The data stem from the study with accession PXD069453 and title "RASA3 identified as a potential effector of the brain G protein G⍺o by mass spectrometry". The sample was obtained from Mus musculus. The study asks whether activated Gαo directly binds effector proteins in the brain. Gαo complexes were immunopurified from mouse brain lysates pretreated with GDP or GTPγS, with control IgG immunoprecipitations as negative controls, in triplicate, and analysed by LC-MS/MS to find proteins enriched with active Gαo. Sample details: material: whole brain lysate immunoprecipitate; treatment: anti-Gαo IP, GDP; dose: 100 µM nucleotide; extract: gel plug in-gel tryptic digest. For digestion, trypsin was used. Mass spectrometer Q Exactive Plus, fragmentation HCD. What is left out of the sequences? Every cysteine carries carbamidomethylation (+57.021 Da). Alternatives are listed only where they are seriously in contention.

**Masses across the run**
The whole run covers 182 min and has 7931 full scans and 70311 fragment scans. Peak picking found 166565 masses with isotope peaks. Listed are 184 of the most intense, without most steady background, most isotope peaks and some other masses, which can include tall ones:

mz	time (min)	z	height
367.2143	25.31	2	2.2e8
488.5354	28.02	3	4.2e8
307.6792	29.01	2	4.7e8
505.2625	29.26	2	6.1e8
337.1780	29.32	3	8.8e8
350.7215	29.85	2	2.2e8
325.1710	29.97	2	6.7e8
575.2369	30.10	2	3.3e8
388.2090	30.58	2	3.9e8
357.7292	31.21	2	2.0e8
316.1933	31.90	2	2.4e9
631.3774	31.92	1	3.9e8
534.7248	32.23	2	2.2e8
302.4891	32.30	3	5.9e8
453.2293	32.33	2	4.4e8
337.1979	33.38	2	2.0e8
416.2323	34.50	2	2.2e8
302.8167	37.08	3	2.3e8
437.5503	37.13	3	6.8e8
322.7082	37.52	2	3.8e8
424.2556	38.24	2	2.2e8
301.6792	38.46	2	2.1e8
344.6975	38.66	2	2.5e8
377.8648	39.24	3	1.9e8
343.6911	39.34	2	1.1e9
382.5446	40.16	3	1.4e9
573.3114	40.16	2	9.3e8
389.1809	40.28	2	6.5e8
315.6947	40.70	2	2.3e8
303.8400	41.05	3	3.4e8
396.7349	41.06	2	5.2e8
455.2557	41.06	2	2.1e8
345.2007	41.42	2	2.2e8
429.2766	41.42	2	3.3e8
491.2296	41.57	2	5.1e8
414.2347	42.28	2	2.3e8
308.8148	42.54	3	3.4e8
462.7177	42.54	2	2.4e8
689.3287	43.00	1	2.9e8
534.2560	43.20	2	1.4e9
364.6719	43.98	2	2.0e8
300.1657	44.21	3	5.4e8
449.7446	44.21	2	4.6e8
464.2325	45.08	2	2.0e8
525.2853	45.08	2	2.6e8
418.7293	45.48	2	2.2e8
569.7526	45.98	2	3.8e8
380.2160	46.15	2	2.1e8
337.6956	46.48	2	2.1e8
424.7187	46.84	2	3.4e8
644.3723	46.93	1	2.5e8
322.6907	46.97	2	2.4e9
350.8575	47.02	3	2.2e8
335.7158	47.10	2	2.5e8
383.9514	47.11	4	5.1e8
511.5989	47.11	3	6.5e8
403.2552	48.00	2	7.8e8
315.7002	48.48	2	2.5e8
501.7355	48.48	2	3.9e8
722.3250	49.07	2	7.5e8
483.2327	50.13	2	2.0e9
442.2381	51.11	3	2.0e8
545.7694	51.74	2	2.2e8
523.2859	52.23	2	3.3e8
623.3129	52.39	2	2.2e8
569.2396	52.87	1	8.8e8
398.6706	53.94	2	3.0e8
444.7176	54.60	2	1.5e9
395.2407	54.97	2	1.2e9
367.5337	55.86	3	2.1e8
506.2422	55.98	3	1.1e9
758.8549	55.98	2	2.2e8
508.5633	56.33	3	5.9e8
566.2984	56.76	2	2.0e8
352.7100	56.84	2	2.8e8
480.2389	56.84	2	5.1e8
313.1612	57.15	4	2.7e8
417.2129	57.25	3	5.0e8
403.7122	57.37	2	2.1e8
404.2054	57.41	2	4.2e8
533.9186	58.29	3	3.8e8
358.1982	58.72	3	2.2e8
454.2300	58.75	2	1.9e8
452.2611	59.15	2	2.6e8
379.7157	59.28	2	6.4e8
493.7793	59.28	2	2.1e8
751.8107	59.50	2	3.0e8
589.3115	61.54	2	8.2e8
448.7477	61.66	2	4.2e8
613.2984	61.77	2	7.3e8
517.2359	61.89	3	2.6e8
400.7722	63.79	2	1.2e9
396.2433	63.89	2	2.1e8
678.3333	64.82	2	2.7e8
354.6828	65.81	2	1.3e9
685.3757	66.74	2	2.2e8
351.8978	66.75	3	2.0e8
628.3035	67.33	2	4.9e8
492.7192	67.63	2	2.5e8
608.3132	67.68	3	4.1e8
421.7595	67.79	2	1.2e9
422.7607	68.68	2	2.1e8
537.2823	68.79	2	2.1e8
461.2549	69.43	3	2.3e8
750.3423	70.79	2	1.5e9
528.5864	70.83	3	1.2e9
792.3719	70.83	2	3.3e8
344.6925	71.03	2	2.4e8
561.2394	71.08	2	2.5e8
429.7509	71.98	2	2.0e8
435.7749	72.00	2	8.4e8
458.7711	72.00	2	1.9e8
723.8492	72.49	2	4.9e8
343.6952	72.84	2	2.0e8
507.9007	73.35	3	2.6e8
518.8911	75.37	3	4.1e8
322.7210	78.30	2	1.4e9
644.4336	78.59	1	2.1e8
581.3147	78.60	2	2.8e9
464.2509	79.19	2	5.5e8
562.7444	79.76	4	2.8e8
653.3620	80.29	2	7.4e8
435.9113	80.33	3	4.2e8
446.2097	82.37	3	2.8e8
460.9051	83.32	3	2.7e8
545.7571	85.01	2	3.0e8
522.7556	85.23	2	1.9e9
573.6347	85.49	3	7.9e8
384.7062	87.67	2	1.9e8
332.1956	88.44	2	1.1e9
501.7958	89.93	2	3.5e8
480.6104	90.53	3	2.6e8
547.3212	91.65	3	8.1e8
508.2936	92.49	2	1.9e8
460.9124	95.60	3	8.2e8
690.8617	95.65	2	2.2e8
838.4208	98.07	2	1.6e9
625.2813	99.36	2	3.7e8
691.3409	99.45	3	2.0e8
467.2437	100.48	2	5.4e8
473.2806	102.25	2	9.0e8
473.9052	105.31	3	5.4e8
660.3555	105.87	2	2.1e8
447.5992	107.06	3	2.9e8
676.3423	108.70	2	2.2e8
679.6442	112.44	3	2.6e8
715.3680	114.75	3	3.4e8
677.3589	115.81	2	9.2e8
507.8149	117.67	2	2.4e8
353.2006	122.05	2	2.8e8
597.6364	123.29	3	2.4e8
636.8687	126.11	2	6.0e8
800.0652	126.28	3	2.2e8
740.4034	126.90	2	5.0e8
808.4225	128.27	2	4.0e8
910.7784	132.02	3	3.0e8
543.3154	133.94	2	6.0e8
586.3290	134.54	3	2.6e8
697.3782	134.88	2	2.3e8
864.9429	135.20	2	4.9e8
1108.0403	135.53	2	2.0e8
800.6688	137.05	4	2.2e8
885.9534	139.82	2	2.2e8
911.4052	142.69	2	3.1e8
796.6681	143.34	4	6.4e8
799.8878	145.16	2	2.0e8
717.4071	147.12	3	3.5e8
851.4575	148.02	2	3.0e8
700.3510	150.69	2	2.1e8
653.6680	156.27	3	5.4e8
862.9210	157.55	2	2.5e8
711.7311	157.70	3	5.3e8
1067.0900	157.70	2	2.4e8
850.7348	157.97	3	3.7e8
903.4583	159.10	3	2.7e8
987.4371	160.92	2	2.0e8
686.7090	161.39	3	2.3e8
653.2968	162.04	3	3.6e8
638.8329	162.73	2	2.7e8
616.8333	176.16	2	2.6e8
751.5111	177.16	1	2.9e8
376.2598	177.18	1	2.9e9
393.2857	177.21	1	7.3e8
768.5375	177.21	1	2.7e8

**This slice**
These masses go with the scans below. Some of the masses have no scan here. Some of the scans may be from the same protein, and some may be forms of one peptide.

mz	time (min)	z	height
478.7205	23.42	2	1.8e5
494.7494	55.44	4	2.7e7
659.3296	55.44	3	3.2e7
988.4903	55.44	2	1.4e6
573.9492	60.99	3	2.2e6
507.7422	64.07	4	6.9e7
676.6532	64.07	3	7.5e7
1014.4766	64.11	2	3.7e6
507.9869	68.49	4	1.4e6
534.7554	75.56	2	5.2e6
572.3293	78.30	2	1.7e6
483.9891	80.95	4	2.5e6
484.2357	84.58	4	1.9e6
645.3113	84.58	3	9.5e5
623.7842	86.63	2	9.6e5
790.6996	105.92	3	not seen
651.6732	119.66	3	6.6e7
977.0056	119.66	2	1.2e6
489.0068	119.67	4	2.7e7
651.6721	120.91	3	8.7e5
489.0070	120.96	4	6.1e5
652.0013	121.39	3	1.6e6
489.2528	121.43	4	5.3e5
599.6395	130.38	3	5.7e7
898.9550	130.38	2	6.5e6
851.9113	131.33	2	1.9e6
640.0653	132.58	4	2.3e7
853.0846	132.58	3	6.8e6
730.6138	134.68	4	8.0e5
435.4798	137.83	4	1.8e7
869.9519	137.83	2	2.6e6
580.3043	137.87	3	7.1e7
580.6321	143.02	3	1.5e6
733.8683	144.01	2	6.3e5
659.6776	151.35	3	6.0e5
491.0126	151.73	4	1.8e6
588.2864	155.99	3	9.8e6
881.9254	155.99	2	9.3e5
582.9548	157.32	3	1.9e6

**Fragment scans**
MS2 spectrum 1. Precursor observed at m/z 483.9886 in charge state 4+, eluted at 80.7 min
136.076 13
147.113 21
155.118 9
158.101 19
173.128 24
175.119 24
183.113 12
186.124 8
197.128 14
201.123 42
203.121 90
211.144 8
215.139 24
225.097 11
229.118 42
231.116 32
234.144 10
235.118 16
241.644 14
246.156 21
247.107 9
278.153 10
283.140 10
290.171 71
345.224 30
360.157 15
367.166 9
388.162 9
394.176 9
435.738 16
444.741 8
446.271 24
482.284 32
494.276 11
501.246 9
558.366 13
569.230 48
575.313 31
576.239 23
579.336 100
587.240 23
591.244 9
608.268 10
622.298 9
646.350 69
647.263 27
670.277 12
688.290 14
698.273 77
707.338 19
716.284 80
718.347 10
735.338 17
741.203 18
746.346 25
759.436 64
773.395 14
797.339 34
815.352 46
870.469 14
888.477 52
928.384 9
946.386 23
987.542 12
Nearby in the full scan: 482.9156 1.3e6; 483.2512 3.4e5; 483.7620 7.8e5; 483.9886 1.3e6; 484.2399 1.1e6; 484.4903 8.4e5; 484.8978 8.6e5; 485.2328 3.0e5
Peak annotations:
m/z 147.113: y1
m/z 446.271: y4
m/z 575.313: y5
m/z 646.350: y6
m/z 759.436: y7
m/z 888.477: y8
m/z 444.741: y8²⁺
m/z 987.542: y9
m/z 494.276: y9²⁺
m/z 587.240: b5
m/z 716.284: b6
m/z 815.352: b7
m/z 946.386: b8
m/z 870.469: y8-H2O
m/z 435.738: y8-H2O²⁺
m/z 569.230: b5-H2O
m/z 698.273: b6-H2O
m/z 797.339: b7-H2O
m/z 928.384: b8-H2O
m/z 735.338: b13-H2O²⁺
m/z 688.290: a6
m/z 186.124: int GK
m/z 201.123: int EV-CO
m/z 203.121: int VM-CO
m/z 229.118: int EV
m/z 231.116: int VM
m/z 360.157: int EVM
Candidate: EERGDEVMVELAENGKK 0.99
From: Myosin-10 (Myh10, Q61879)

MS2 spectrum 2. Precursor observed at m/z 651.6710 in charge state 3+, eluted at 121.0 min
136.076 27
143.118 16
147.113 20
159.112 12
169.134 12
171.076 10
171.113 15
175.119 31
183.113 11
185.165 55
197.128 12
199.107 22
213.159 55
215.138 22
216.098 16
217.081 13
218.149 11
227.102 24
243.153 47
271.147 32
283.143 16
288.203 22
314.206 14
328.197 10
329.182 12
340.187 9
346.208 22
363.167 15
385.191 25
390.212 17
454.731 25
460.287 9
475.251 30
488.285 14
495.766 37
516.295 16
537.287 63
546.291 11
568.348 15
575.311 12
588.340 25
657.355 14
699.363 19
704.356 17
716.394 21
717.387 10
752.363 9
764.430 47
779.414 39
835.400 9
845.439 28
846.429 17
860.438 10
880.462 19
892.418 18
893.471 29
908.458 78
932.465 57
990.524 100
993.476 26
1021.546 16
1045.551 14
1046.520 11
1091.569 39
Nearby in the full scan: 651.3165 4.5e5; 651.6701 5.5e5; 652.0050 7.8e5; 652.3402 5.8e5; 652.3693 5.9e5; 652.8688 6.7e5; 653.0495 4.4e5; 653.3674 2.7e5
Peak annotations:
m/z 147.113: y1
m/z 218.149: y2
m/z 346.208: y3
m/z 475.251: y4
m/z 588.340: y5
m/z 716.394: y6
m/z 845.439: y7
m/z 932.465: y8
m/z 1045.551: y9
m/z 537.287: b5
m/z 779.414: b7
m/z 390.212: b7²⁺
m/z 908.458: b8
m/z 454.731: b8²⁺
m/z 1021.546: b9
m/z 328.197: y3-H2O
m/z 329.182: y3-NH3
m/z 699.363: y6-NH3
m/z 880.462: a8
Candidate: RHATALEELSEQLEQAK 0.99
From: Myosin-10 (Myh10, Q61879)

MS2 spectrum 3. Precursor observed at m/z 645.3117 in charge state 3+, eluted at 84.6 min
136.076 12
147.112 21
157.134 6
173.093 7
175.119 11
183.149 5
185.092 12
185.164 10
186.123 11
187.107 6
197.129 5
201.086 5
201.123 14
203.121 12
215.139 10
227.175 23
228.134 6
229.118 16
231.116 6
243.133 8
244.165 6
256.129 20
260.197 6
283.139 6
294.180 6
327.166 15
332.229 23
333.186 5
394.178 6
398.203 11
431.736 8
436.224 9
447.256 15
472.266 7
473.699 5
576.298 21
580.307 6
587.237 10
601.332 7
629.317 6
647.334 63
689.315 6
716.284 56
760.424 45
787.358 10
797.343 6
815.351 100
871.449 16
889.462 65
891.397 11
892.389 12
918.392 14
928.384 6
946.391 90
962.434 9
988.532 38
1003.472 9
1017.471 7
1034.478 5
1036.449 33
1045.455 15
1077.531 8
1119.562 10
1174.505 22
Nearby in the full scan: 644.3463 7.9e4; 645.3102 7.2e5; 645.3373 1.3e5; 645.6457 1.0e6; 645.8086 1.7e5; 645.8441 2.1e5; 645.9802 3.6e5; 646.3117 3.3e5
Against scan 1, the neutral mass is about 0.99 Da heavier. Recurring here: that scan's b5, b6, b7, b8 and y1. Moved by the same mass: that scan's y4 to 447.256, y5 to 576.298, y6 to 647.334, y7 to 760.424, y8 to 889.462.
Peak annotations:
m/z 147.112: y1
m/z 332.229: y3
m/z 447.256: y4
m/z 576.298: y5
m/z 647.334: y6
m/z 760.424: y7
m/z 889.462: y8
m/z 988.532: y9
m/z 1119.562: y10
m/z 587.237: b5
m/z 716.284: b6
m/z 815.351: b7
m/z 946.391: b8
m/z 473.699: b8²⁺
m/z 1045.455: b9
m/z 1174.505: b10
m/z 871.449: y8-H2O
m/z 436.224: y8-H2O²⁺
m/z 797.343: b7-H2O
m/z 928.384: b8-H2O
m/z 787.358: a7
m/z 918.392: a8
m/z 1017.471: a9
m/z 173.093: int AE-CO
m/z 186.123: int GK
m/z 201.086: int AE
m/z 201.123: int EV-CO
m/z 203.121: int VM-CO
m/z 215.139: int EL-CO
m/z 229.118: int EV
m/z 231.116: int VM
m/z 243.133: int EL
Candidate: EERGDEVMVELAEN[+0.9840]GKK 0.98
From: Myosin-10 (Myh10, Q61879)

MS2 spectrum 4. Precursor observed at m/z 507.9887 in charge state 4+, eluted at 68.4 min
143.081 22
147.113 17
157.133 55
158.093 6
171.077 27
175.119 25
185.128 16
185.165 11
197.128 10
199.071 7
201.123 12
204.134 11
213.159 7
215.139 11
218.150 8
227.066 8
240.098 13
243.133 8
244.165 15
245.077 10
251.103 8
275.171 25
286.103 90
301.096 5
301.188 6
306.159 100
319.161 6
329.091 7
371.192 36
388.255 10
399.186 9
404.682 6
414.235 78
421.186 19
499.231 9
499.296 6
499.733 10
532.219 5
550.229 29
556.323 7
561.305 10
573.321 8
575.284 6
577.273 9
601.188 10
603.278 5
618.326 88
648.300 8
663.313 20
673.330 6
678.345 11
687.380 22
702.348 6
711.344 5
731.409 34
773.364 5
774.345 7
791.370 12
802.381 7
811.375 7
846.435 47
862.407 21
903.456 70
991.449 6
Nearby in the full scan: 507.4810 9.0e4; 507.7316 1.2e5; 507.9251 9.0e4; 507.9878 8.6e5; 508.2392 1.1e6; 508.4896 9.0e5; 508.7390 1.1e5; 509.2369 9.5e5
Peak annotations:
m/z 175.119: y1
m/z 306.159: y2
m/z 421.186: y3
m/z 550.229: y4
m/z 663.313: y5
m/z 791.370: y6
m/z 862.407: y7
m/z 991.449: y8
m/z 185.128: b2
m/z 158.093: y1-NH3
m/z 532.219: y4-H2O
m/z 773.364: y6-H2O
m/z 774.345: y6-NH3
m/z 157.133: a2
m/z 371.192: int QIQ[+0.9840]
Candidate: ALEDETKNHEAQIQ[+0.9840]DMR 0.99
From: Myosin-10 (Myh10, Q61879)

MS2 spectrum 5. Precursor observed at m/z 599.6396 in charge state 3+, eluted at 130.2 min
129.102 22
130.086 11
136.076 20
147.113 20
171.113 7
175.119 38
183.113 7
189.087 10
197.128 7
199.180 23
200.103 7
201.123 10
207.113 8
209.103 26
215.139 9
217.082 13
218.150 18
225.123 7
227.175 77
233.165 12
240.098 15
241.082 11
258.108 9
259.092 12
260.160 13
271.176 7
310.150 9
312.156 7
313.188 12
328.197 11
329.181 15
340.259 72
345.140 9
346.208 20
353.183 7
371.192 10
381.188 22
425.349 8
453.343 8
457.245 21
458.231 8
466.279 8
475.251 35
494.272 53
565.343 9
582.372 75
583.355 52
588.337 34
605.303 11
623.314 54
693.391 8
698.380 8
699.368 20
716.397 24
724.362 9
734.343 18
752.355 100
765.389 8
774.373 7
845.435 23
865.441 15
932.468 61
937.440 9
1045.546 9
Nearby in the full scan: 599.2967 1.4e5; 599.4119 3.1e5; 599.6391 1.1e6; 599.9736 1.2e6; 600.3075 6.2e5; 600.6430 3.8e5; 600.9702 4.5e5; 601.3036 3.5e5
Relative to scan 2, this peptide measures about 156.09 Da lighter. The peaks in common include that scan's y2, y3, y4, y5, y6, y7, y8 and y9. Moved by the same mass: that scan's b5 to 381.188 (b4 here), b7 to 623.314 (b6 here), b8 to 752.355 (b7 here), b9 to 865.441 (b8 here).
Peak annotations:
m/z 147.113: y1
m/z 218.150: y2
m/z 346.208: y3
m/z 475.251: y4
m/z 588.337: y5
m/z 716.397: y6
m/z 845.435: y7
m/z 932.468: y8
m/z 1045.546: y9
m/z 209.103: b2
m/z 310.150: b3
m/z 381.188: b4
m/z 494.272: b5
m/z 623.314: b6
m/z 752.355: b7
m/z 865.441: b8
m/z 129.102: y1-H2O
m/z 130.086: y1-NH3
m/z 201.123: y2-NH3
m/z 328.197: y3-H2O
m/z 329.181: y3-NH3
m/z 457.245: y4-H2O
m/z 698.380: y6-H2O
m/z 699.368: y6-NH3
m/z 605.303: b6-H2O
m/z 734.343: b7-H2O
m/z 466.279: a5
m/z 724.362: a7
m/z 189.087: int SE-CO
m/z 200.103: int QA
m/z 217.082: int SE
m/z 240.098: int EQ-H2O
m/z 241.082: int EE-H2O
m/z 258.108: int EQ
m/z 259.092: int EE
m/z 345.140: int SEQ
m/z 353.183: int EQL-H2O
m/z 371.192: int EQL
Candidate: HATALEELSEQLEQAK 0.99
From: Myosin-10 (Myh10, Q61879)

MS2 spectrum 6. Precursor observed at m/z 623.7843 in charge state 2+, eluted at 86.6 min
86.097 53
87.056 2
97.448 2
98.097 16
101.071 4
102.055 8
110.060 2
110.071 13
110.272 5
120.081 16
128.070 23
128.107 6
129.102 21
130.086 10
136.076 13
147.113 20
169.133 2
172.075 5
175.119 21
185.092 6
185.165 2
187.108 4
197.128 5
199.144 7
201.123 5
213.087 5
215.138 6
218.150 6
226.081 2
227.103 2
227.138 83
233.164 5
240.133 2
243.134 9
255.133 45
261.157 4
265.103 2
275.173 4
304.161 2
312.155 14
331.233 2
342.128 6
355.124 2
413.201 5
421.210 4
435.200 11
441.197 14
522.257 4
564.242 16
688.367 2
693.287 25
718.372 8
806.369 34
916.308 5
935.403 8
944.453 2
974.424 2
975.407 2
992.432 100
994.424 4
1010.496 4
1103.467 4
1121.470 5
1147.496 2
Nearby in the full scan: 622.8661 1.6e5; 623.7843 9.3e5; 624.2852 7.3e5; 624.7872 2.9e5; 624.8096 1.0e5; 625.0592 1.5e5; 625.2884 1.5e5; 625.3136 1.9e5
Peak annotations:
m/z 175.119: y1
m/z 304.161: y2
m/z 435.200: y3
m/z 564.242: y4
m/z 693.287: y5
m/z 806.369: y6
m/z 935.403: y7
m/z 992.432: y8
m/z 1121.470: y9
m/z 255.133: b2
m/z 312.155: b3
m/z 441.197: b4
m/z 974.424: y8-H2O
m/z 975.407: y8-NH3
m/z 1103.467: y9-H2O
m/z 98.097: a1
m/z 227.138: a2
m/z 413.201: a4
m/z 215.138: int EL-CO
m/z 243.134: int EL
m/z 86.097: immonium L/I
m/z 102.055: immonium E
Candidate: [+26.0157]-VEGELEEMER 0.75
From: Myosin-10 (Myh10, Q61879), if the peptide is right

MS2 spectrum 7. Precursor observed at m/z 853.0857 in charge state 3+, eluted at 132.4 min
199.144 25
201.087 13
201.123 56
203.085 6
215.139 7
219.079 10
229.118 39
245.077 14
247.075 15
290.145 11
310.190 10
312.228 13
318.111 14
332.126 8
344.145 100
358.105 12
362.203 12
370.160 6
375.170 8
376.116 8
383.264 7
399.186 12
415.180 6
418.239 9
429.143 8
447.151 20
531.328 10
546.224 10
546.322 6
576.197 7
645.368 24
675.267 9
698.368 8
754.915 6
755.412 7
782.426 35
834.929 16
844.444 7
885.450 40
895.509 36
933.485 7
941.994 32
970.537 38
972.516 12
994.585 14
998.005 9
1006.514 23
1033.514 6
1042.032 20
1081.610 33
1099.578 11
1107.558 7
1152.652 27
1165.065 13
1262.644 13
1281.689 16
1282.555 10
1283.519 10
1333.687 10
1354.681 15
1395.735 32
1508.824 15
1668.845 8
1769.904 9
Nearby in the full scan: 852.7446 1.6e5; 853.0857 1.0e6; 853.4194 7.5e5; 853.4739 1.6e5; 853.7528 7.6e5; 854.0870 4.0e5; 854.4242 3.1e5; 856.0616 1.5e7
Peak annotations:
m/z 290.145: y2
m/z 418.239: y3
m/z 531.328: y4
m/z 645.368: y5
m/z 782.426: y6
m/z 895.509: y7
m/z 994.585: y8
m/z 1081.610: y9
m/z 1152.652: y10
m/z 1281.689: y11
m/z 1395.735: y12
m/z 698.368: y12²⁺
m/z 1508.824: y13
m/z 754.915: y13²⁺
m/z 1668.845: y14
m/z 834.929: y14²⁺
m/z 1769.904: y15
m/z 885.450: y15²⁺
m/z 941.994: y16²⁺
m/z 1006.514: y17²⁺
m/z 1042.032: y18²⁺
m/z 1107.558: y19²⁺
m/z 1165.065: y20²⁺
m/z 229.118: b2
m/z 344.145: b3
m/z 546.224: b5
m/z 675.267: b6
m/z 933.485: y16-NH3²⁺
m/z 998.005: y17-NH3²⁺
m/z 1033.514: y18-NH3²⁺
m/z 201.123: a2
m/z 201.087: int AE
m/z 203.085: int MA
m/z 215.139: int LT
m/z 219.079: int DM-CO
m/z 245.077: int ED
m/z 247.075: int DM
m/z 318.111: int DMA
m/z 332.126: int MAE
m/z 358.105: int EDM-H2O
m/z 375.170: int LTC
m/z 376.116: int EDM
m/z 447.151: int EDMA
m/z 755.412: y13²⁺ 13C
Candidate: VEDMAELTCLNEASVLHNLKDR 0.99
From: Myosin-10 (Myh10, Q61879)

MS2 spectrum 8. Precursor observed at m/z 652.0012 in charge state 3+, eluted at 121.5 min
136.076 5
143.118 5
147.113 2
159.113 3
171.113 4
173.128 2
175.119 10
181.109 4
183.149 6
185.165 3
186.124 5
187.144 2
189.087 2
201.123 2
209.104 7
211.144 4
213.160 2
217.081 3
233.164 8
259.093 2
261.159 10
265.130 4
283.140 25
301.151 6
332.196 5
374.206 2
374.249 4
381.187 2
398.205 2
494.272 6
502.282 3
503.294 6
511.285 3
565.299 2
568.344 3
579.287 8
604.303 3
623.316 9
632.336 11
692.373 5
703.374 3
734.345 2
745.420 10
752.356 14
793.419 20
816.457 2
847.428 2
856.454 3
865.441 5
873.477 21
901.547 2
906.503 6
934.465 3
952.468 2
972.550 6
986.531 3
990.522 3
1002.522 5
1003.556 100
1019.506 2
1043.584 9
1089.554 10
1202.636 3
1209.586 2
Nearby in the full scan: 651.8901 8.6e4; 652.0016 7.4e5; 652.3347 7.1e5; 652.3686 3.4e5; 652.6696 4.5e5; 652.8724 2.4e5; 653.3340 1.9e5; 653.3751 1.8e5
Relative to scan 5, this peptide measures about 157.08 Da heavier. Shared peaks include that scan's b2, b4, b5, b6, b7 and b8. Shifted by that mass: that scan's y3 to 503.294 (y4 here), y4 to 632.336 (y5 here), y5 to 745.420 (y6 here), y6 to 873.477 (y7 here), y7 to 1002.522 (y8 here).
Peak annotations:
m/z 175.119: y1
m/z 374.249: y3
m/z 503.294: y4
m/z 632.336: y5
m/z 745.420: y6
m/z 873.477: y7
m/z 1002.522: y8
m/z 1089.554: y9
m/z 1202.636: y10
m/z 209.104: b2
m/z 381.187: b4
m/z 494.272: b5
m/z 623.316: b6
m/z 752.356: b7
m/z 865.441: b8
m/z 952.468: b9
m/z 856.454: y7-NH3
m/z 734.345: b7-H2O
m/z 847.428: b8-H2O
m/z 934.465: b9-H2O
m/z 181.109: a2
Candidate: HATALEELSEQLEQ[+0.9840]AKR 0.95
From: Myosin-10 (Myh10, Q61879)

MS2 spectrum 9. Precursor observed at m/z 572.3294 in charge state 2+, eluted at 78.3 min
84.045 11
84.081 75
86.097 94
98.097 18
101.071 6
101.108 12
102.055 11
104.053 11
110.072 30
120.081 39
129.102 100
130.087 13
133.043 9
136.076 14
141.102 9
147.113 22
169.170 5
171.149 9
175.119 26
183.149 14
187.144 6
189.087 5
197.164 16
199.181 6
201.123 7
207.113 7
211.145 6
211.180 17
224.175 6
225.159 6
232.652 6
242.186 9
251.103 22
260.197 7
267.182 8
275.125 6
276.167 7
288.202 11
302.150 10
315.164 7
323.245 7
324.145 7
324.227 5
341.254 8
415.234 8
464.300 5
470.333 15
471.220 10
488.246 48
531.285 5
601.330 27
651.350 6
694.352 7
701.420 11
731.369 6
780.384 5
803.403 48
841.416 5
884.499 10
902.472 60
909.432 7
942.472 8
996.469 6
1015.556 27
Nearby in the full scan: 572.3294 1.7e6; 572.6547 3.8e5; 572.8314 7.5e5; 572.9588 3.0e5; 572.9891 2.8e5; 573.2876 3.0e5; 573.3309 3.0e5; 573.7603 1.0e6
Peak annotations:
m/z 175.119: y1
m/z 488.246: y4
m/z 601.330: y5
m/z 803.403: y6
m/z 902.472: y7
m/z 1015.556: y8
m/z 242.186: b2
m/z 341.254: b3
m/z 471.220: y4-NH3
m/z 224.175: b2-H2O
m/z 225.159: b2-NH3
m/z 323.245: b3-H2O
m/z 324.227: b3-NH3
m/z 101.108: a1
m/z 415.234: int LVW[+15.9949]
m/z 84.045: immonium E-H2O
m/z 84.081: immonium K-NH3
m/z 86.097: immonium L/I
m/z 102.055: immonium E
Candidate: KLVW[+15.9949]IPSER 0.90
From: Myosin-10 (Myh10, Q61879)

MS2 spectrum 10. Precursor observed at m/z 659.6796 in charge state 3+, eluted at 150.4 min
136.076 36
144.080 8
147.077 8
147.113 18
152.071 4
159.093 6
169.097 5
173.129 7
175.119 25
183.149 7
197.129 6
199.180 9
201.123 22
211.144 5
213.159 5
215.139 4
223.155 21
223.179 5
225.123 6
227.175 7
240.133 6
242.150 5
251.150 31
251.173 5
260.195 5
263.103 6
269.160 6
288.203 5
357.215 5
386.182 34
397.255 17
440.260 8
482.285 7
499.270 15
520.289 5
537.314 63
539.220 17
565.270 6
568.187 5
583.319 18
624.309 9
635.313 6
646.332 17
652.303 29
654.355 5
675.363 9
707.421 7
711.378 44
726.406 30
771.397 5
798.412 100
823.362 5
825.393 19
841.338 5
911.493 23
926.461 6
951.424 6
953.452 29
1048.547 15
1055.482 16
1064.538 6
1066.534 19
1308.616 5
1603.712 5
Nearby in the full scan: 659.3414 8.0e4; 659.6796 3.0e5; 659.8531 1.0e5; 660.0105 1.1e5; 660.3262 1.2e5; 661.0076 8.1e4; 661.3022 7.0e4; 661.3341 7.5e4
Peak annotations: no ion series assigned
Candidate: no confident match

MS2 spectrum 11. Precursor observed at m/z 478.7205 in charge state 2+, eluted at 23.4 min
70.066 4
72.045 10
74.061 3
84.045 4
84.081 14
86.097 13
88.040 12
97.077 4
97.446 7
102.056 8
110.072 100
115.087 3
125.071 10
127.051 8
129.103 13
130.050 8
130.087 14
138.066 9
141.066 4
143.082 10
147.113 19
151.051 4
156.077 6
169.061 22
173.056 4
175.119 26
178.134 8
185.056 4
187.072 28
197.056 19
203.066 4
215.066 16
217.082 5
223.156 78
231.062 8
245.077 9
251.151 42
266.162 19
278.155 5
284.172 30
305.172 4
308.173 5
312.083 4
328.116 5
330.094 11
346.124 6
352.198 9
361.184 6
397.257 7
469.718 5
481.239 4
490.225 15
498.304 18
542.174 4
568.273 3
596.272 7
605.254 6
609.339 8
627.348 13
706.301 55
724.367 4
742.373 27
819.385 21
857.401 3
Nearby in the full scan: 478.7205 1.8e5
Peak annotations:
m/z 147.113: y1
m/z 284.172: y2
m/z 397.257: y3
m/z 498.304: y4
m/z 627.348: y5
m/z 742.373: y6
m/z 857.401: y7
m/z 215.066: b2
m/z 330.094: b3
m/z 129.103: y1-H2O
m/z 130.087: y1-NH3
m/z 266.162: y2-H2O
m/z 609.339: y5-H2O
m/z 305.172: y5-H2O²⁺
m/z 724.367: y6-H2O
m/z 197.056: b2-H2O
m/z 312.083: b3-H2O
m/z 542.174: b5-H2O
m/z 72.045: a1
m/z 187.072: a2
m/z 469.718: parent-H2O²⁺
m/z 203.066: int DD-CO
m/z 217.082: int DE-CO
m/z 223.156: int LH-CO
m/z 231.062: int DD
m/z 245.077: int DE
m/z 251.151: int LH
m/z 328.116: int DET-H2O
m/z 346.124: int DET
m/z 352.198: int TLH
m/z 481.239: int ETLH
m/z 74.061: immonium T
m/z 84.045: immonium E-H2O
m/z 84.081: immonium K-NH3
m/z 86.097: immonium L/I
m/z 88.040: immonium D
m/z 102.056: immonium E
m/z 110.072: immonium H
Candidate: [+42.0106]-GDDETLHK 0.85
From: Myosin-10 (Myh10, Q61879)

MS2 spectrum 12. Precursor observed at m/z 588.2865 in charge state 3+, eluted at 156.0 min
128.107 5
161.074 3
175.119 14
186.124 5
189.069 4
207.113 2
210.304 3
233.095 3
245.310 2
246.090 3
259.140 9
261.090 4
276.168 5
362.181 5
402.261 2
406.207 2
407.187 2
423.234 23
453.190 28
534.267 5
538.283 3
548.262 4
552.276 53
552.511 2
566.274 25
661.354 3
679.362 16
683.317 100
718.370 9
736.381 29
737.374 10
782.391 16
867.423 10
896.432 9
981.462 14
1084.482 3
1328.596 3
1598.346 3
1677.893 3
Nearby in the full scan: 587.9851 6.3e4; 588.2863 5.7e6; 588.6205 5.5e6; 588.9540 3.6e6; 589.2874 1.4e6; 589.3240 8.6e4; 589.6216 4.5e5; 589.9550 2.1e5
Peak annotations:
m/z 175.119: y1
m/z 276.168: y2
m/z 423.234: y3
m/z 552.276: y4
m/z 683.317: y5
m/z 782.391: y6
m/z 896.432: y7
m/z 1084.482: y9
m/z 453.190: b3
m/z 566.274: b4
m/z 679.362: b5
m/z 736.381: b6
m/z 867.423: b7
m/z 981.462: b8
m/z 259.140: y2-NH3
m/z 406.207: y3-NH3
m/z 534.267: y4-H2O
m/z 548.262: b4-H2O
m/z 661.354: b5-H2O
m/z 718.370: b6-H2O
m/z 128.107: a1
m/z 538.283: a4
m/z 161.074: int GM-CO
m/z 189.069: int GM
m/z 233.095: int ME-CO
m/z 246.090: int MN
m/z 261.090: int ME
Candidate: [+42.0106]-LCHLLGMNVMEFTR 0.90
From: Myosin-10 (Myh10, Q61879)

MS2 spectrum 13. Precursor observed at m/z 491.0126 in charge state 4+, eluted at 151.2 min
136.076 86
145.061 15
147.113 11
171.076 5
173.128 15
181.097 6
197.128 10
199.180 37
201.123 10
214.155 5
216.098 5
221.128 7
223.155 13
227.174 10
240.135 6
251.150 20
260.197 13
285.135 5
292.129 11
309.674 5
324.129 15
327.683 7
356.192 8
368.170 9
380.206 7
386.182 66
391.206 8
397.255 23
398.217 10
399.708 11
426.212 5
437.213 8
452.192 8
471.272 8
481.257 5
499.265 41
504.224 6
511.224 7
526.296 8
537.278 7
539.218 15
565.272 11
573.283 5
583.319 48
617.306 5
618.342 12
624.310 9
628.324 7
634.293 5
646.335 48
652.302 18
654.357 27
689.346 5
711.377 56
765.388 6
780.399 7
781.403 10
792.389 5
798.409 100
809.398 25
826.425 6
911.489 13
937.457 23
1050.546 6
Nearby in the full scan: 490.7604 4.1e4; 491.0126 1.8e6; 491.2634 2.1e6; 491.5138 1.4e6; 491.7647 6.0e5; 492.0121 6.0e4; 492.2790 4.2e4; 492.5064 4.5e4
Peak annotations:
m/z 147.113: y1
m/z 260.197: y2
m/z 397.255: y3
m/z 526.296: y4
m/z 583.319: y5
m/z 654.357: y6
m/z 327.683: y6²⁺
m/z 711.377: y7
m/z 356.192: y7²⁺
m/z 798.409: y8
m/z 399.708: y8²⁺
m/z 911.489: y9
m/z 386.182: b3
m/z 499.265: b4
m/z 646.335: b5
m/z 809.398: b6
m/z 937.457: b7
m/z 1050.546: b8
m/z 780.399: y8-H2O
m/z 368.170: b3-H2O
m/z 481.257: b4-H2O
m/z 628.324: b5-H2O
m/z 221.128: a2
m/z 471.272: a4
m/z 618.342: a5
m/z 781.403: a6
m/z 145.061: int SG
m/z 173.128: int LS-CO
m/z 199.180: int LL-CO
m/z 201.123: int LS
m/z 216.098: int SGA
m/z 223.155: int HI-CO
m/z 227.174: int LL
m/z 251.150: int HI
m/z 285.135: int FH
m/z 292.129: int YQ
m/z 324.129: int GEH
m/z 398.217: int FHI
m/z 437.213: int GEHL
m/z 136.076: immonium Y
Candidate: TFHIFYQLLSGAGEHLK 0.99
From: Myosin-10 (Myh10, Q61879)

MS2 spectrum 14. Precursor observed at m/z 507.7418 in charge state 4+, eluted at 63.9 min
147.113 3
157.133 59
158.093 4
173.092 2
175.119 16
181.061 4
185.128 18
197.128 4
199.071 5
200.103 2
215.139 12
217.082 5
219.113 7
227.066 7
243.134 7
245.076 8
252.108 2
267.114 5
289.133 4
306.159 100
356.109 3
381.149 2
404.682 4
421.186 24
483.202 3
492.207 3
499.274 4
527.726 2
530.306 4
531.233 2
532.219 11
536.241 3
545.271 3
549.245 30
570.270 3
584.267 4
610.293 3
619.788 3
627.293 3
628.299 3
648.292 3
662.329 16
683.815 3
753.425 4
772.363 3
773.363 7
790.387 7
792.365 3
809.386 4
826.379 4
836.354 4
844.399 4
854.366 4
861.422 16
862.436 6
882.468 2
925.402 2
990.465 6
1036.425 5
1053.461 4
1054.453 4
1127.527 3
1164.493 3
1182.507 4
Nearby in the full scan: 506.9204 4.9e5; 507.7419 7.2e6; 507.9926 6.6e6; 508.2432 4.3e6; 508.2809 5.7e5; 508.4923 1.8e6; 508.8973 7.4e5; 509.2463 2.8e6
Against scan 4, this peptide measures about 0.99 Da lighter. Recurring here: that scan's b2, y1, y2 and y3. Moved by the same mass: scan 4's y4 to 549.245, y5 to 662.329, y6 to 790.387, y7 to 861.422, y8 to 990.465.
Peak annotations:
m/z 175.119: y1
m/z 306.159: y2
m/z 421.186: y3
m/z 549.245: y4
m/z 662.329: y5
m/z 790.387: y6
m/z 861.422: y7
m/z 990.465: y8
m/z 1127.527: y9
m/z 185.128: b2
m/z 584.267: b10²⁺
m/z 619.788: b11²⁺
m/z 683.815: b12²⁺
m/z 158.093: y1-NH3
m/z 289.133: y2-NH3
m/z 531.233: y4-H2O
m/z 532.219: y4-NH3
m/z 773.363: y6-NH3
m/z 844.399: y7-NH3
m/z 157.133: a2
m/z 200.103: int AQ
m/z 215.139: int LE-CO
m/z 217.082: int ED-CO
m/z 227.066: int ED-H2O
m/z 243.134: int LE
m/z 245.076: int ED
m/z 252.108: int NH
m/z 381.149: int NHE
Candidate: ALEDETKNHEAQIQDMR 0.99
From: Myosin-10 (Myh10, Q61879)

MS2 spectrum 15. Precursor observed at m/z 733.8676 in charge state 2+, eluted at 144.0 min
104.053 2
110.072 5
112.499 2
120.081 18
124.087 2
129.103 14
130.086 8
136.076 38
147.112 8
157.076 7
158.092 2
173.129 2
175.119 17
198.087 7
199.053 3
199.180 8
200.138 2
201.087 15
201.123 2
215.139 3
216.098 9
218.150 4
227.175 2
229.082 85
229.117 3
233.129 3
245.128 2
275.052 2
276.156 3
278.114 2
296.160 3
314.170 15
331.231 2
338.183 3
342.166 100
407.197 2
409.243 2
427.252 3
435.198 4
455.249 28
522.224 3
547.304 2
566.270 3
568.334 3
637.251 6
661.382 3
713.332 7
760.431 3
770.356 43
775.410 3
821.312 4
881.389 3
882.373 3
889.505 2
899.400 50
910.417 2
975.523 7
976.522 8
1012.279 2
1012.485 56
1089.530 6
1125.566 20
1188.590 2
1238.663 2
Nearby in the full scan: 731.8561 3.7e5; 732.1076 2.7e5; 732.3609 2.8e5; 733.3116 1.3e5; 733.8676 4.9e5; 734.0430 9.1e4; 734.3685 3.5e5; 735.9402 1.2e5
Peak annotations:
m/z 175.119: y1
m/z 338.183: y2
m/z 566.270: y4
m/z 713.332: y5
m/z 770.356: y6
m/z 899.400: y7
m/z 1012.485: y8
m/z 1125.566: y9
m/z 1238.663: y10
m/z 229.082: b2
m/z 342.166: b3
m/z 455.249: b4
m/z 568.334: b5
m/z 158.092: y1-NH3
m/z 435.198: y3-NH3
m/z 881.389: y7-H2O
m/z 882.373: y7-NH3
m/z 201.087: a2
m/z 314.170: a3
m/z 427.252: a4
m/z 199.180: int LL-CO
m/z 201.123: int DL-CO
m/z 227.175: int LL
m/z 229.117: int DL
m/z 278.114: int NY
m/z 120.081: immonium F
m/z 136.076: immonium Y
Candidate: [+26.0157]-SDLLLEGFNNYR 0.85
From: Myosin-10 (Myh10, Q61879)

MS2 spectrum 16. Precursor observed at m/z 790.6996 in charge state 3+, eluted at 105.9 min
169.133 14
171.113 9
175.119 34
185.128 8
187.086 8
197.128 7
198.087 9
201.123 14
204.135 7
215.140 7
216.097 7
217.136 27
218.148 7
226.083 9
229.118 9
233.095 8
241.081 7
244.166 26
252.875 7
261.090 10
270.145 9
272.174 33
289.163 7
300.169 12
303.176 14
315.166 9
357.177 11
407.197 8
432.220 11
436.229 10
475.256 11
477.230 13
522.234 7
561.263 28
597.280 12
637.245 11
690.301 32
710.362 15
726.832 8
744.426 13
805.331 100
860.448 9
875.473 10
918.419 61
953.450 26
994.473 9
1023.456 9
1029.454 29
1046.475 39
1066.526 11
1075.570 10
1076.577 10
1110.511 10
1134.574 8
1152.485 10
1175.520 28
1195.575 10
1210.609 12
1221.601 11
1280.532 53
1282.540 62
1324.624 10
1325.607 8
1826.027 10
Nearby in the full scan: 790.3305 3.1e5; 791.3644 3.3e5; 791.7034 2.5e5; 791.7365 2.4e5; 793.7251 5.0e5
Peak annotations:
m/z 175.119: y1
m/z 303.176: y3
m/z 432.220: y4
m/z 561.263: y5
m/z 690.301: y6
m/z 805.331: y7
m/z 918.419: y8
m/z 1046.475: y9
m/z 1175.520: y10
m/z 597.280: b5
m/z 710.362: b6
m/z 953.450: b8
m/z 477.230: b8²⁺
m/z 1066.526: b9
m/z 1195.575: b10
m/z 1324.624: b11
m/z 726.832: b12²⁺
m/z 1029.454: y9-NH3
m/z 201.123: int DL-CO
m/z 229.118: int DL
m/z 233.095: int MQ[+0.9840]-CO
m/z 261.090: int MQ[+0.9840]
m/z 357.177: int IQD
Candidate: KMQ[+0.9840]AHIQDLEEQLDEEEGAR 0.75
From: Myosin-10 (Myh10, Q61879), if the peptide is right

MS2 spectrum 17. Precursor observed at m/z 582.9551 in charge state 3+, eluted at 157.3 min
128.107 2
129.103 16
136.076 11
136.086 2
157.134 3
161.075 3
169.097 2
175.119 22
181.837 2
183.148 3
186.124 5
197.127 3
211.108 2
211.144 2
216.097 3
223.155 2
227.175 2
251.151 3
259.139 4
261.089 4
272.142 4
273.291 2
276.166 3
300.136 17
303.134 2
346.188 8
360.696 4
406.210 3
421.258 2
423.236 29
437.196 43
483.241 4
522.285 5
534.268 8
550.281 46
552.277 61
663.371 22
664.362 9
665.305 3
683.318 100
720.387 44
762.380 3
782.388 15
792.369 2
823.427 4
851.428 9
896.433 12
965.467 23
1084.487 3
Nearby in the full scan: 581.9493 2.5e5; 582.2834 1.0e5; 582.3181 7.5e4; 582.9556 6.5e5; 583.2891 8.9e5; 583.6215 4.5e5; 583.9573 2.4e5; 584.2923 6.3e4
Relative to scan 12, this peptide measures about 15.99 Da lighter. Shared peaks include scan 12's y1, y2, y3, y4, y5, y6, y7 and y9. Shifted by that mass: scan 12's b3 to 437.196, b4 to 550.281, b5 to 663.371, b6 to 720.387, b7 to 851.428.
Peak annotations:
m/z 175.119: y1
m/z 276.166: y2
m/z 423.236: y3
m/z 552.277: y4
m/z 683.318: y5
m/z 782.388: y6
m/z 896.433: y7
m/z 1084.487: y9
m/z 300.136: b2
m/z 437.196: b3
m/z 550.281: b4
m/z 663.371: b5
m/z 720.387: b6
m/z 360.696: b6²⁺
m/z 851.428: b7
m/z 965.467: b8
m/z 483.241: b8²⁺
m/z 259.139: y2-NH3
m/z 406.210: y3-NH3
m/z 534.268: y4-H2O
m/z 665.305: y5-H2O
m/z 272.142: a2
m/z 522.285: a4
m/z 823.427: a7
m/z 223.155: int HL-CO
m/z 227.175: int LL
m/z 251.151: int HL
m/z 261.089: int ME
m/z 421.258: int HLLG
Candidate: [+26.0157]-LCHLLGMNVMEFTR 0.90
From: Myosin-10 (Myh10, Q61879)

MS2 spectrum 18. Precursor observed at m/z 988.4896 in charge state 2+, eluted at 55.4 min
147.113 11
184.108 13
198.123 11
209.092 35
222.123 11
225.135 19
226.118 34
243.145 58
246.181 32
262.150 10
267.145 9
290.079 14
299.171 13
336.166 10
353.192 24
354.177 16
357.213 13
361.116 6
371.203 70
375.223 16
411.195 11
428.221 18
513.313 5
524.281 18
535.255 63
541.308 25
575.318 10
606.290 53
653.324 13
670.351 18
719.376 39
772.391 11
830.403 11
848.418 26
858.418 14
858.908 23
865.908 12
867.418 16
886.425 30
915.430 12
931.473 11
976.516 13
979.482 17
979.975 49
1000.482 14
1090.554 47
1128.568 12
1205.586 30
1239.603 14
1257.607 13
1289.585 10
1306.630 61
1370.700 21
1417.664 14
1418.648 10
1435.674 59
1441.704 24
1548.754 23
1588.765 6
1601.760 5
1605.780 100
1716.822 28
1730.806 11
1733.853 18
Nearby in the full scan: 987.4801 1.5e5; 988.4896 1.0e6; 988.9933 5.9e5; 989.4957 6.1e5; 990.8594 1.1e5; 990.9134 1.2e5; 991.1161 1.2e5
Peak annotations:
m/z 147.113: y1
m/z 246.181: y2
m/z 375.223: y3
m/z 535.255: y4
m/z 606.290: y5
m/z 719.376: y6
m/z 848.418: y7
m/z 976.516: y8
m/z 1090.554: y9
m/z 1205.586: y10
m/z 1306.630: y11
m/z 1435.674: y12
m/z 1548.754: y13
m/z 1605.780: y14
m/z 1733.853: y15
m/z 867.418: y15²⁺
m/z 931.473: y16²⁺
m/z 243.145: b2
m/z 371.203: b3
m/z 428.221: b4
m/z 541.308: b5
m/z 670.351: b6
m/z 886.425: b8
m/z 1000.482: b9
m/z 1128.568: b10
m/z 1257.607: b11
m/z 1370.700: b12
m/z 1601.760: b14
m/z 1730.806: b15
m/z 865.908: b15²⁺
m/z 915.430: b16²⁺
m/z 357.213: y3-H2O
m/z 830.403: y7-H2O
m/z 1417.664: y12-H2O
m/z 1418.648: y12-NH3
m/z 1588.765: y14-NH3
m/z 1716.822: y15-NH3
m/z 858.418: y15-H2O²⁺
m/z 858.908: y15-NH3²⁺
m/z 225.135: b2-H2O
m/z 226.118: b2-NH3
m/z 353.192: b3-H2O
m/z 354.177: b3-NH3
m/z 411.195: b4-NH3
m/z 524.281: b5-NH3
m/z 653.324: b6-NH3
m/z 1239.603: b11-H2O
m/z 513.313: a5
m/z 979.482: parent-H2O²⁺
m/z 979.975: parent-NH3²⁺
m/z 290.079: int CE
m/z 299.171: int QGL
m/z 361.116: int ACE
Candidate: NKQGLETDNKELACEVK 0.99
From: Myosin-10 (Myh10, Q61879)

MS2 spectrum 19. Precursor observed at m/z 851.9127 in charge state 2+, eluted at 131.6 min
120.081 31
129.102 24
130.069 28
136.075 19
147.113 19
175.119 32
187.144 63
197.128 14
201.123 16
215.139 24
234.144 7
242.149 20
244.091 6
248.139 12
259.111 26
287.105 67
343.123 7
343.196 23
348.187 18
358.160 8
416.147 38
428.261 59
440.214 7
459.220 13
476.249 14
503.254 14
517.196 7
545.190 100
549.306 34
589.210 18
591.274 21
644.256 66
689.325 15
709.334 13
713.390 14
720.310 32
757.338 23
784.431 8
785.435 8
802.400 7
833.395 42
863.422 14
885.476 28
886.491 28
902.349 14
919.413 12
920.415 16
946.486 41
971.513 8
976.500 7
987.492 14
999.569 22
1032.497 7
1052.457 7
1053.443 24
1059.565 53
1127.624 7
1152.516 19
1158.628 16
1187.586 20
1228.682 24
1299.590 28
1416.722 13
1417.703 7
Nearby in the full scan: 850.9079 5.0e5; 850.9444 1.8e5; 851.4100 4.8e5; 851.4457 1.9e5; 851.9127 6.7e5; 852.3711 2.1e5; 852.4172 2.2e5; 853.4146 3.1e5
Peak annotations:
m/z 147.113: y1
m/z 234.144: y2
m/z 348.187: y3
m/z 476.249: y4
m/z 591.274: y5
m/z 720.310: y6
m/z 833.395: y7
m/z 946.486: y8
m/z 1059.565: y9
m/z 1158.628: y10
m/z 1416.722: y12
m/z 287.105: b2
m/z 416.147: b3
m/z 545.190: b4
m/z 644.256: b5
m/z 757.338: b6
m/z 129.102: y1-H2O
m/z 459.220: y4-NH3
m/z 130.069: a1
m/z 259.111: a2
m/z 517.196: a4
m/z 244.091: int DQ
m/z 358.160: int EEV
Candidate: [+26.0157]-MEEEVLLLEDQNSK 0.90
From: Myosin-10 (Myh10, Q61879)

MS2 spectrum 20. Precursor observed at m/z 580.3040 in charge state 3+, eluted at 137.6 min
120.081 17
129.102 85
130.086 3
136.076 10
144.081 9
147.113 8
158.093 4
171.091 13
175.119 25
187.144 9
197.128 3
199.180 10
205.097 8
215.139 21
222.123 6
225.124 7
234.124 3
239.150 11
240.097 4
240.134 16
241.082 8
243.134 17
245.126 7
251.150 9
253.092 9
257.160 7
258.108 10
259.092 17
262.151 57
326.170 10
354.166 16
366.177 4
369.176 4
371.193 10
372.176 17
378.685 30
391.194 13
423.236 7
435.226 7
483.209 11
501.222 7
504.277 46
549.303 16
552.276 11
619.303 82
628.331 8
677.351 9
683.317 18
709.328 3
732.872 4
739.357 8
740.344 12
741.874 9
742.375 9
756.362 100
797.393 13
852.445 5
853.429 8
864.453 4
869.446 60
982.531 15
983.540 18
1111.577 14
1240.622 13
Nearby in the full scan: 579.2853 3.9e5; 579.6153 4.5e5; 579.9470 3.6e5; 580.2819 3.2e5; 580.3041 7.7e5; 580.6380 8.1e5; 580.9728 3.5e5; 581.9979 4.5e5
Peak annotations:
m/z 175.119: y1
m/z 262.151: y2
m/z 391.194: y3
m/z 504.277: y4
m/z 619.303: y5
m/z 756.362: y6
m/z 378.685: y6²⁺
m/z 869.446: y7
m/z 435.226: y7²⁺
m/z 982.531: y8
m/z 1111.577: y9
m/z 1240.622: y10
m/z 677.351: y11²⁺
m/z 741.874: y12²⁺
m/z 257.160: b2
m/z 628.331: b5
m/z 983.540: b8
m/z 158.093: y1-NH3
m/z 245.126: y2-NH3
m/z 732.872: y12-H2O²⁺
m/z 797.393: y13-NH3²⁺
m/z 239.150: b2-H2O
m/z 240.134: b2-NH3
m/z 369.176: b3-NH3
m/z 739.357: b6-H2O
m/z 740.344: b6-NH3
m/z 852.445: b7-H2O
m/z 853.429: b7-NH3
m/z 215.139: int EL-CO
m/z 225.124: int EL-H2O
m/z 240.097: int QE-H2O
m/z 241.082: int EE-H2O
m/z 243.134: int EL
m/z 251.150: int LH
m/z 253.092: int HD
m/z 258.108: int QE
m/z 259.092: int EE
m/z 354.166: int ELE-H2O
m/z 366.177: int LHD
m/z 371.193: int QEL
m/z 372.176: int ELE
m/z 501.222: int ELEE
m/z 742.375: y12²⁺ 13C
Candidate: KQELEEILHDLESR 0.99
From: Myosin-10 (Myh10, Q61879)

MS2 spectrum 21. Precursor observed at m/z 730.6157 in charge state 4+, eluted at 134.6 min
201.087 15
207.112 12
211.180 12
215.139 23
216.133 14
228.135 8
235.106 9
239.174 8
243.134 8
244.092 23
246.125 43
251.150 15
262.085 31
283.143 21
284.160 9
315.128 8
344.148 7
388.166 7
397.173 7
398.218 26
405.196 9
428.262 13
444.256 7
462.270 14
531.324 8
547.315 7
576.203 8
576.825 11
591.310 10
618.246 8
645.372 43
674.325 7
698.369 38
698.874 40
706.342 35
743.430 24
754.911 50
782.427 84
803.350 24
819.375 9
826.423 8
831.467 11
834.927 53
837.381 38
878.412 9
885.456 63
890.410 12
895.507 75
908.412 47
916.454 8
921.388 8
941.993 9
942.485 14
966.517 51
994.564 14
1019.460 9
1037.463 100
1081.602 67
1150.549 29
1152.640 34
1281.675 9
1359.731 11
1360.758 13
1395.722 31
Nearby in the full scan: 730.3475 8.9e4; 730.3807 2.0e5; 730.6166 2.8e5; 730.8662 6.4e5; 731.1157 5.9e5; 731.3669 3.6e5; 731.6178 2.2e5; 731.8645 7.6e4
Relative to scan 7, this peptide measures about 362.20 Da heavier. The peaks in common include that scan's y10, y11, y12, y12²⁺, y13²⁺, y14²⁺, y15²⁺ and y16²⁺. Shifted by that mass: that scan's b2 to 591.310 (b5 here), b3 to 706.342 (b6 here), b5 to 908.412 (b8 here), b6 to 1037.463 (b9 here).
Peak annotations:
m/z 531.324: y4
m/z 645.372: y5
m/z 782.427: y6
m/z 895.507: y7
m/z 994.564: y8
m/z 1081.602: y9
m/z 1152.640: y10
m/z 576.825: y10²⁺
m/z 1281.675: y11
m/z 1395.722: y12
m/z 698.369: y12²⁺
m/z 754.911: y13²⁺
m/z 834.927: y14²⁺
m/z 885.456: y15²⁺
m/z 941.993: y16²⁺
m/z 235.106: b2
m/z 462.270: b4
m/z 591.310: b5
m/z 706.342: b6
m/z 837.381: b7
m/z 908.412: b8
m/z 1037.463: b9
m/z 1150.549: b10
m/z 826.423: y14-NH3²⁺
m/z 444.256: b4-H2O
m/z 819.375: b7-H2O
m/z 890.410: b8-H2O
m/z 1019.460: b9-H2O
m/z 207.112: a2
m/z 201.087: int AE
m/z 215.139: int LT
m/z 216.133: int SK
m/z 228.135: int LN
m/z 243.134: int EL
m/z 244.092: int NE
m/z 251.150: int LH
m/z 262.085: int TC
m/z 315.128: int NEA
m/z 388.166: int CLN
m/z 698.874: y12²⁺ 13C
Candidate: FSKVEDMAELTCLNEASVLHNLKDR 0.99
From: Myosin-10 (Myh10, Q61879)

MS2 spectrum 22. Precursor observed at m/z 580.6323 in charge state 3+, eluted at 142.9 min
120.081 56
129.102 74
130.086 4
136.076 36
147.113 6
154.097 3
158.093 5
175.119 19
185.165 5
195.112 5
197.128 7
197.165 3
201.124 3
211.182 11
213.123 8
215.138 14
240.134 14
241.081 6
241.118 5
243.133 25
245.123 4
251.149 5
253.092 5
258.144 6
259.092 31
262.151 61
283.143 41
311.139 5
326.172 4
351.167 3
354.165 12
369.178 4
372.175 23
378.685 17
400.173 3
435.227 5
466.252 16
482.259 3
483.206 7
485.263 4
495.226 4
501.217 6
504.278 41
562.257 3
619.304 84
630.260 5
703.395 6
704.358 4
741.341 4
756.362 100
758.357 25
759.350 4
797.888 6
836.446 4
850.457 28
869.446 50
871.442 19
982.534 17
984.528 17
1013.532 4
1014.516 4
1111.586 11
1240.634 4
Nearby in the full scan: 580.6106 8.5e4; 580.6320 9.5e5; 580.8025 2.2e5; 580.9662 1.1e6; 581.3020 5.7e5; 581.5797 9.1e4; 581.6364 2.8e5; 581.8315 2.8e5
Compared with scan 20, the neutral mass is about 0.98 Da heavier. The peaks in common include that scan's y4, y5, y6, y6²⁺, y7, y7²⁺, y8 and y9. Moved by the same mass: scan 20's b2 to 258.144, b8 to 984.528.
Peak annotations:
m/z 175.119: y1
m/z 262.151: y2
m/z 504.278: y4
m/z 619.304: y5
m/z 756.362: y6
m/z 378.685: y6²⁺
m/z 869.446: y7
m/z 435.227: y7²⁺
m/z 982.534: y8
m/z 1111.586: y9
m/z 258.144: b2
m/z 758.357: b6
m/z 871.442: b7
m/z 984.528: b8
m/z 158.093: y1-NH3
m/z 245.123: y2-NH3
m/z 797.888: y13-NH3²⁺
m/z 240.134: b2-H2O
m/z 241.118: b2-NH3
m/z 369.178: b3-H2O
m/z 482.259: b4-H2O
m/z 215.138: int EL-CO
m/z 241.081: int Q[+0.9840]E-H2O
m/z 243.133: int EL
m/z 251.149: int LH
m/z 253.092: int HD
m/z 259.092: int Q[+0.9840]E
m/z 354.165: int Q[+0.9840]EL-H2O
m/z 372.175: int Q[+0.9840]EL
m/z 485.263: int LEEI
m/z 501.217: int Q[+0.9840]ELE
Candidate: KQ[+0.9840]ELEEILHDLESR 0.99
From: Myosin-10 (Myh10, Q61879)

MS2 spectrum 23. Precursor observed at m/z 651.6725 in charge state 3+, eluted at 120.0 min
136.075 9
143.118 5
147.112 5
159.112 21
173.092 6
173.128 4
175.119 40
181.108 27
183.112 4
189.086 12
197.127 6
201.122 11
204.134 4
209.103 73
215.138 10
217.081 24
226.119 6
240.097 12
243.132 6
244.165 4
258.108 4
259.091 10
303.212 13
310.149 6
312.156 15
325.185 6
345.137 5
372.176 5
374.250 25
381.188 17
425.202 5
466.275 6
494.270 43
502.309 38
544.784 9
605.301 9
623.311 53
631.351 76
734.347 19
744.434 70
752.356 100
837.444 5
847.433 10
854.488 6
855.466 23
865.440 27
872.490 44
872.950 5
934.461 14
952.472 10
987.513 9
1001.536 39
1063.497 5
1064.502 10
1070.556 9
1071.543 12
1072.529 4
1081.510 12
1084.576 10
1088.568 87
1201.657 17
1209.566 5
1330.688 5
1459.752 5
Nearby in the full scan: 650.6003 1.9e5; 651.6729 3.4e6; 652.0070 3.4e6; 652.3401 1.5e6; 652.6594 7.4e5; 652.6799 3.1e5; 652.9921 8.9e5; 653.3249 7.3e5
Against scan 8, the neutral mass is about 0.99 Da lighter. Shared peaks include that scan's b4, b5, b6, b7, b8, b9, y1 and y3. Shifted by that mass: scan 8's y4 to 502.309, y5 to 631.351, y6 to 744.434, y7 to 872.490, y8 to 1001.536.
Peak annotations:
m/z 175.119: y1
m/z 303.212: y2
m/z 374.250: y3
m/z 502.309: y4
m/z 631.351: y5
m/z 744.434: y6
m/z 872.490: y7
m/z 1001.536: y8
m/z 1088.568: y9
m/z 544.784: y9²⁺
m/z 1201.657: y10
m/z 1330.688: y11
m/z 1459.752: y12
m/z 872.950: y15²⁺
m/z 209.103: b2
m/z 310.149: b3
m/z 381.188: b4
m/z 494.270: b5
m/z 623.311: b6
m/z 312.156: b6²⁺
m/z 752.356: b7
m/z 865.440: b8
m/z 952.472: b9
m/z 1081.510: b10
m/z 1209.566: b11
m/z 854.488: y7-H2O
m/z 855.466: y7-NH3
m/z 1070.556: y9-H2O
m/z 1071.543: y9-NH3
m/z 734.347: b7-H2O
m/z 847.433: b8-H2O
m/z 934.461: b9-H2O
m/z 1063.497: b10-H2O
m/z 181.108: a2
m/z 466.275: a5
m/z 837.444: a8
m/z 173.092: int AT
m/z 173.128: int LS-CO
m/z 183.112: int LS-H2O
m/z 189.086: int SE-CO
m/z 201.122: int LS
m/z 215.138: int LE-CO
m/z 217.081: int SE
m/z 240.097: int EQ-H2O
m/z 243.132: int LE
m/z 258.108: int EQ
m/z 259.091: int EE
m/z 345.137: int SEQ
m/z 372.176: int LEE
Candidate: HATALEELSEQLEQAKR 0.99
From: Myosin-10 (Myh10, Q61879)

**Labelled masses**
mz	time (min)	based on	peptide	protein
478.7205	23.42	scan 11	[+42.0106]-GDDETLHK	Myh10
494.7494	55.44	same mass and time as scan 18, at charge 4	NKQGLETDNKELACEVK	Myh10
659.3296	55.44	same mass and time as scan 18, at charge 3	NKQGLETDNKELACEVK	Myh10
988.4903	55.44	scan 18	NKQGLETDNKELACEVK	Myh10
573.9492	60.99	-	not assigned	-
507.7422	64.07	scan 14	ALEDETKNHEAQIQDMR	Myh10
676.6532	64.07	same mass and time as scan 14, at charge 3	ALEDETKNHEAQIQDMR	Myh10
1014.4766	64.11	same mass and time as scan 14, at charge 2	ALEDETKNHEAQIQDMR	Myh10
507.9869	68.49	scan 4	ALEDETKNHEAQIQ[+0.9840]DMR	Myh10
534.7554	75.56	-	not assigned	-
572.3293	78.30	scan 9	KLVW[+15.9949]IPSER	Myh10
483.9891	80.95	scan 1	EERGDEVMVELAENGKK	Myh10
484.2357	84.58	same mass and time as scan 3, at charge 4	EERGDEVMVELAEN[+0.9840]GKK	Myh10
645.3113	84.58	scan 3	EERGDEVMVELAEN[+0.9840]GKK	Myh10
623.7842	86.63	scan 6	[+26.0157]-VEGELEEMER (uncertain)	Myh10, if the peptide is right
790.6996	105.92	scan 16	KMQ[+0.9840]AHIQDLEEQLDEEEGAR (uncertain)	Myh10, if the peptide is right
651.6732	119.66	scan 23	HATALEELSEQLEQAKR	Myh10
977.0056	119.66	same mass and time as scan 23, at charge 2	HATALEELSEQLEQAKR	Myh10
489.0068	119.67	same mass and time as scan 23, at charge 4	HATALEELSEQLEQAKR	Myh10
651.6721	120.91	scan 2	RHATALEELSEQLEQAK	Myh10
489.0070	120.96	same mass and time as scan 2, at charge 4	RHATALEELSEQLEQAK	Myh10
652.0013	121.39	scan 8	HATALEELSEQLEQ[+0.9840]AKR	Myh10
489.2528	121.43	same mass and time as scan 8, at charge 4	HATALEELSEQLEQ[+0.9840]AKR	Myh10
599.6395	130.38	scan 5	HATALEELSEQLEQAK	Myh10
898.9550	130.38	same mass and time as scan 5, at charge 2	HATALEELSEQLEQAK	Myh10
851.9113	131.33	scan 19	[+26.0157]-MEEEVLLLEDQNSK	Myh10
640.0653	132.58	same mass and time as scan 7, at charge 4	VEDMAELTCLNEASVLHNLKDR	Myh10
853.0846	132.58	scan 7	VEDMAELTCLNEASVLHNLKDR	Myh10
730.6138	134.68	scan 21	FSKVEDMAELTCLNEASVLHNLKDR	Myh10
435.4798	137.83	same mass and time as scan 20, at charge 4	KQELEEILHDLESR	Myh10
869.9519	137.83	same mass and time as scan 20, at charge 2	KQELEEILHDLESR	Myh10
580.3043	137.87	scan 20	KQELEEILHDLESR	Myh10
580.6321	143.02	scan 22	KQ[+0.9840]ELEEILHDLESR	Myh10
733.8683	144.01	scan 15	[+26.0157]-SDLLLEGFNNYR	Myh10
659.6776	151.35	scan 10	not assigned	-
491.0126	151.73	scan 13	TFHIFYQLLSGAGEHLK	Myh10
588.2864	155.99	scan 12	[+42.0106]-LCHLLGMNVMEFTR	Myh10
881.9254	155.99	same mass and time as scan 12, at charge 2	[+42.0106]-LCHLLGMNVMEFTR	Myh10
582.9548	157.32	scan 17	[+26.0157]-LCHLLGMNVMEFTR	Myh10

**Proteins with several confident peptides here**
- Scans 1, 2, 3, 4, 5, 7, 8, 9, 11, 12, 13, 14, 15, 17, 18, 19, 20, 21, 22 and 23: 15 peptides of Myosin-10 (Myh10, Q61879). These scans cover residues 34-42, 52-68, 84-108, 280-308, 381-394, 917-930, 983-996, 1099-1106, 1182-1198, 1200-1217 and 1225-1241 of its 1976 residues. Scans 6 and 16 may belong here too.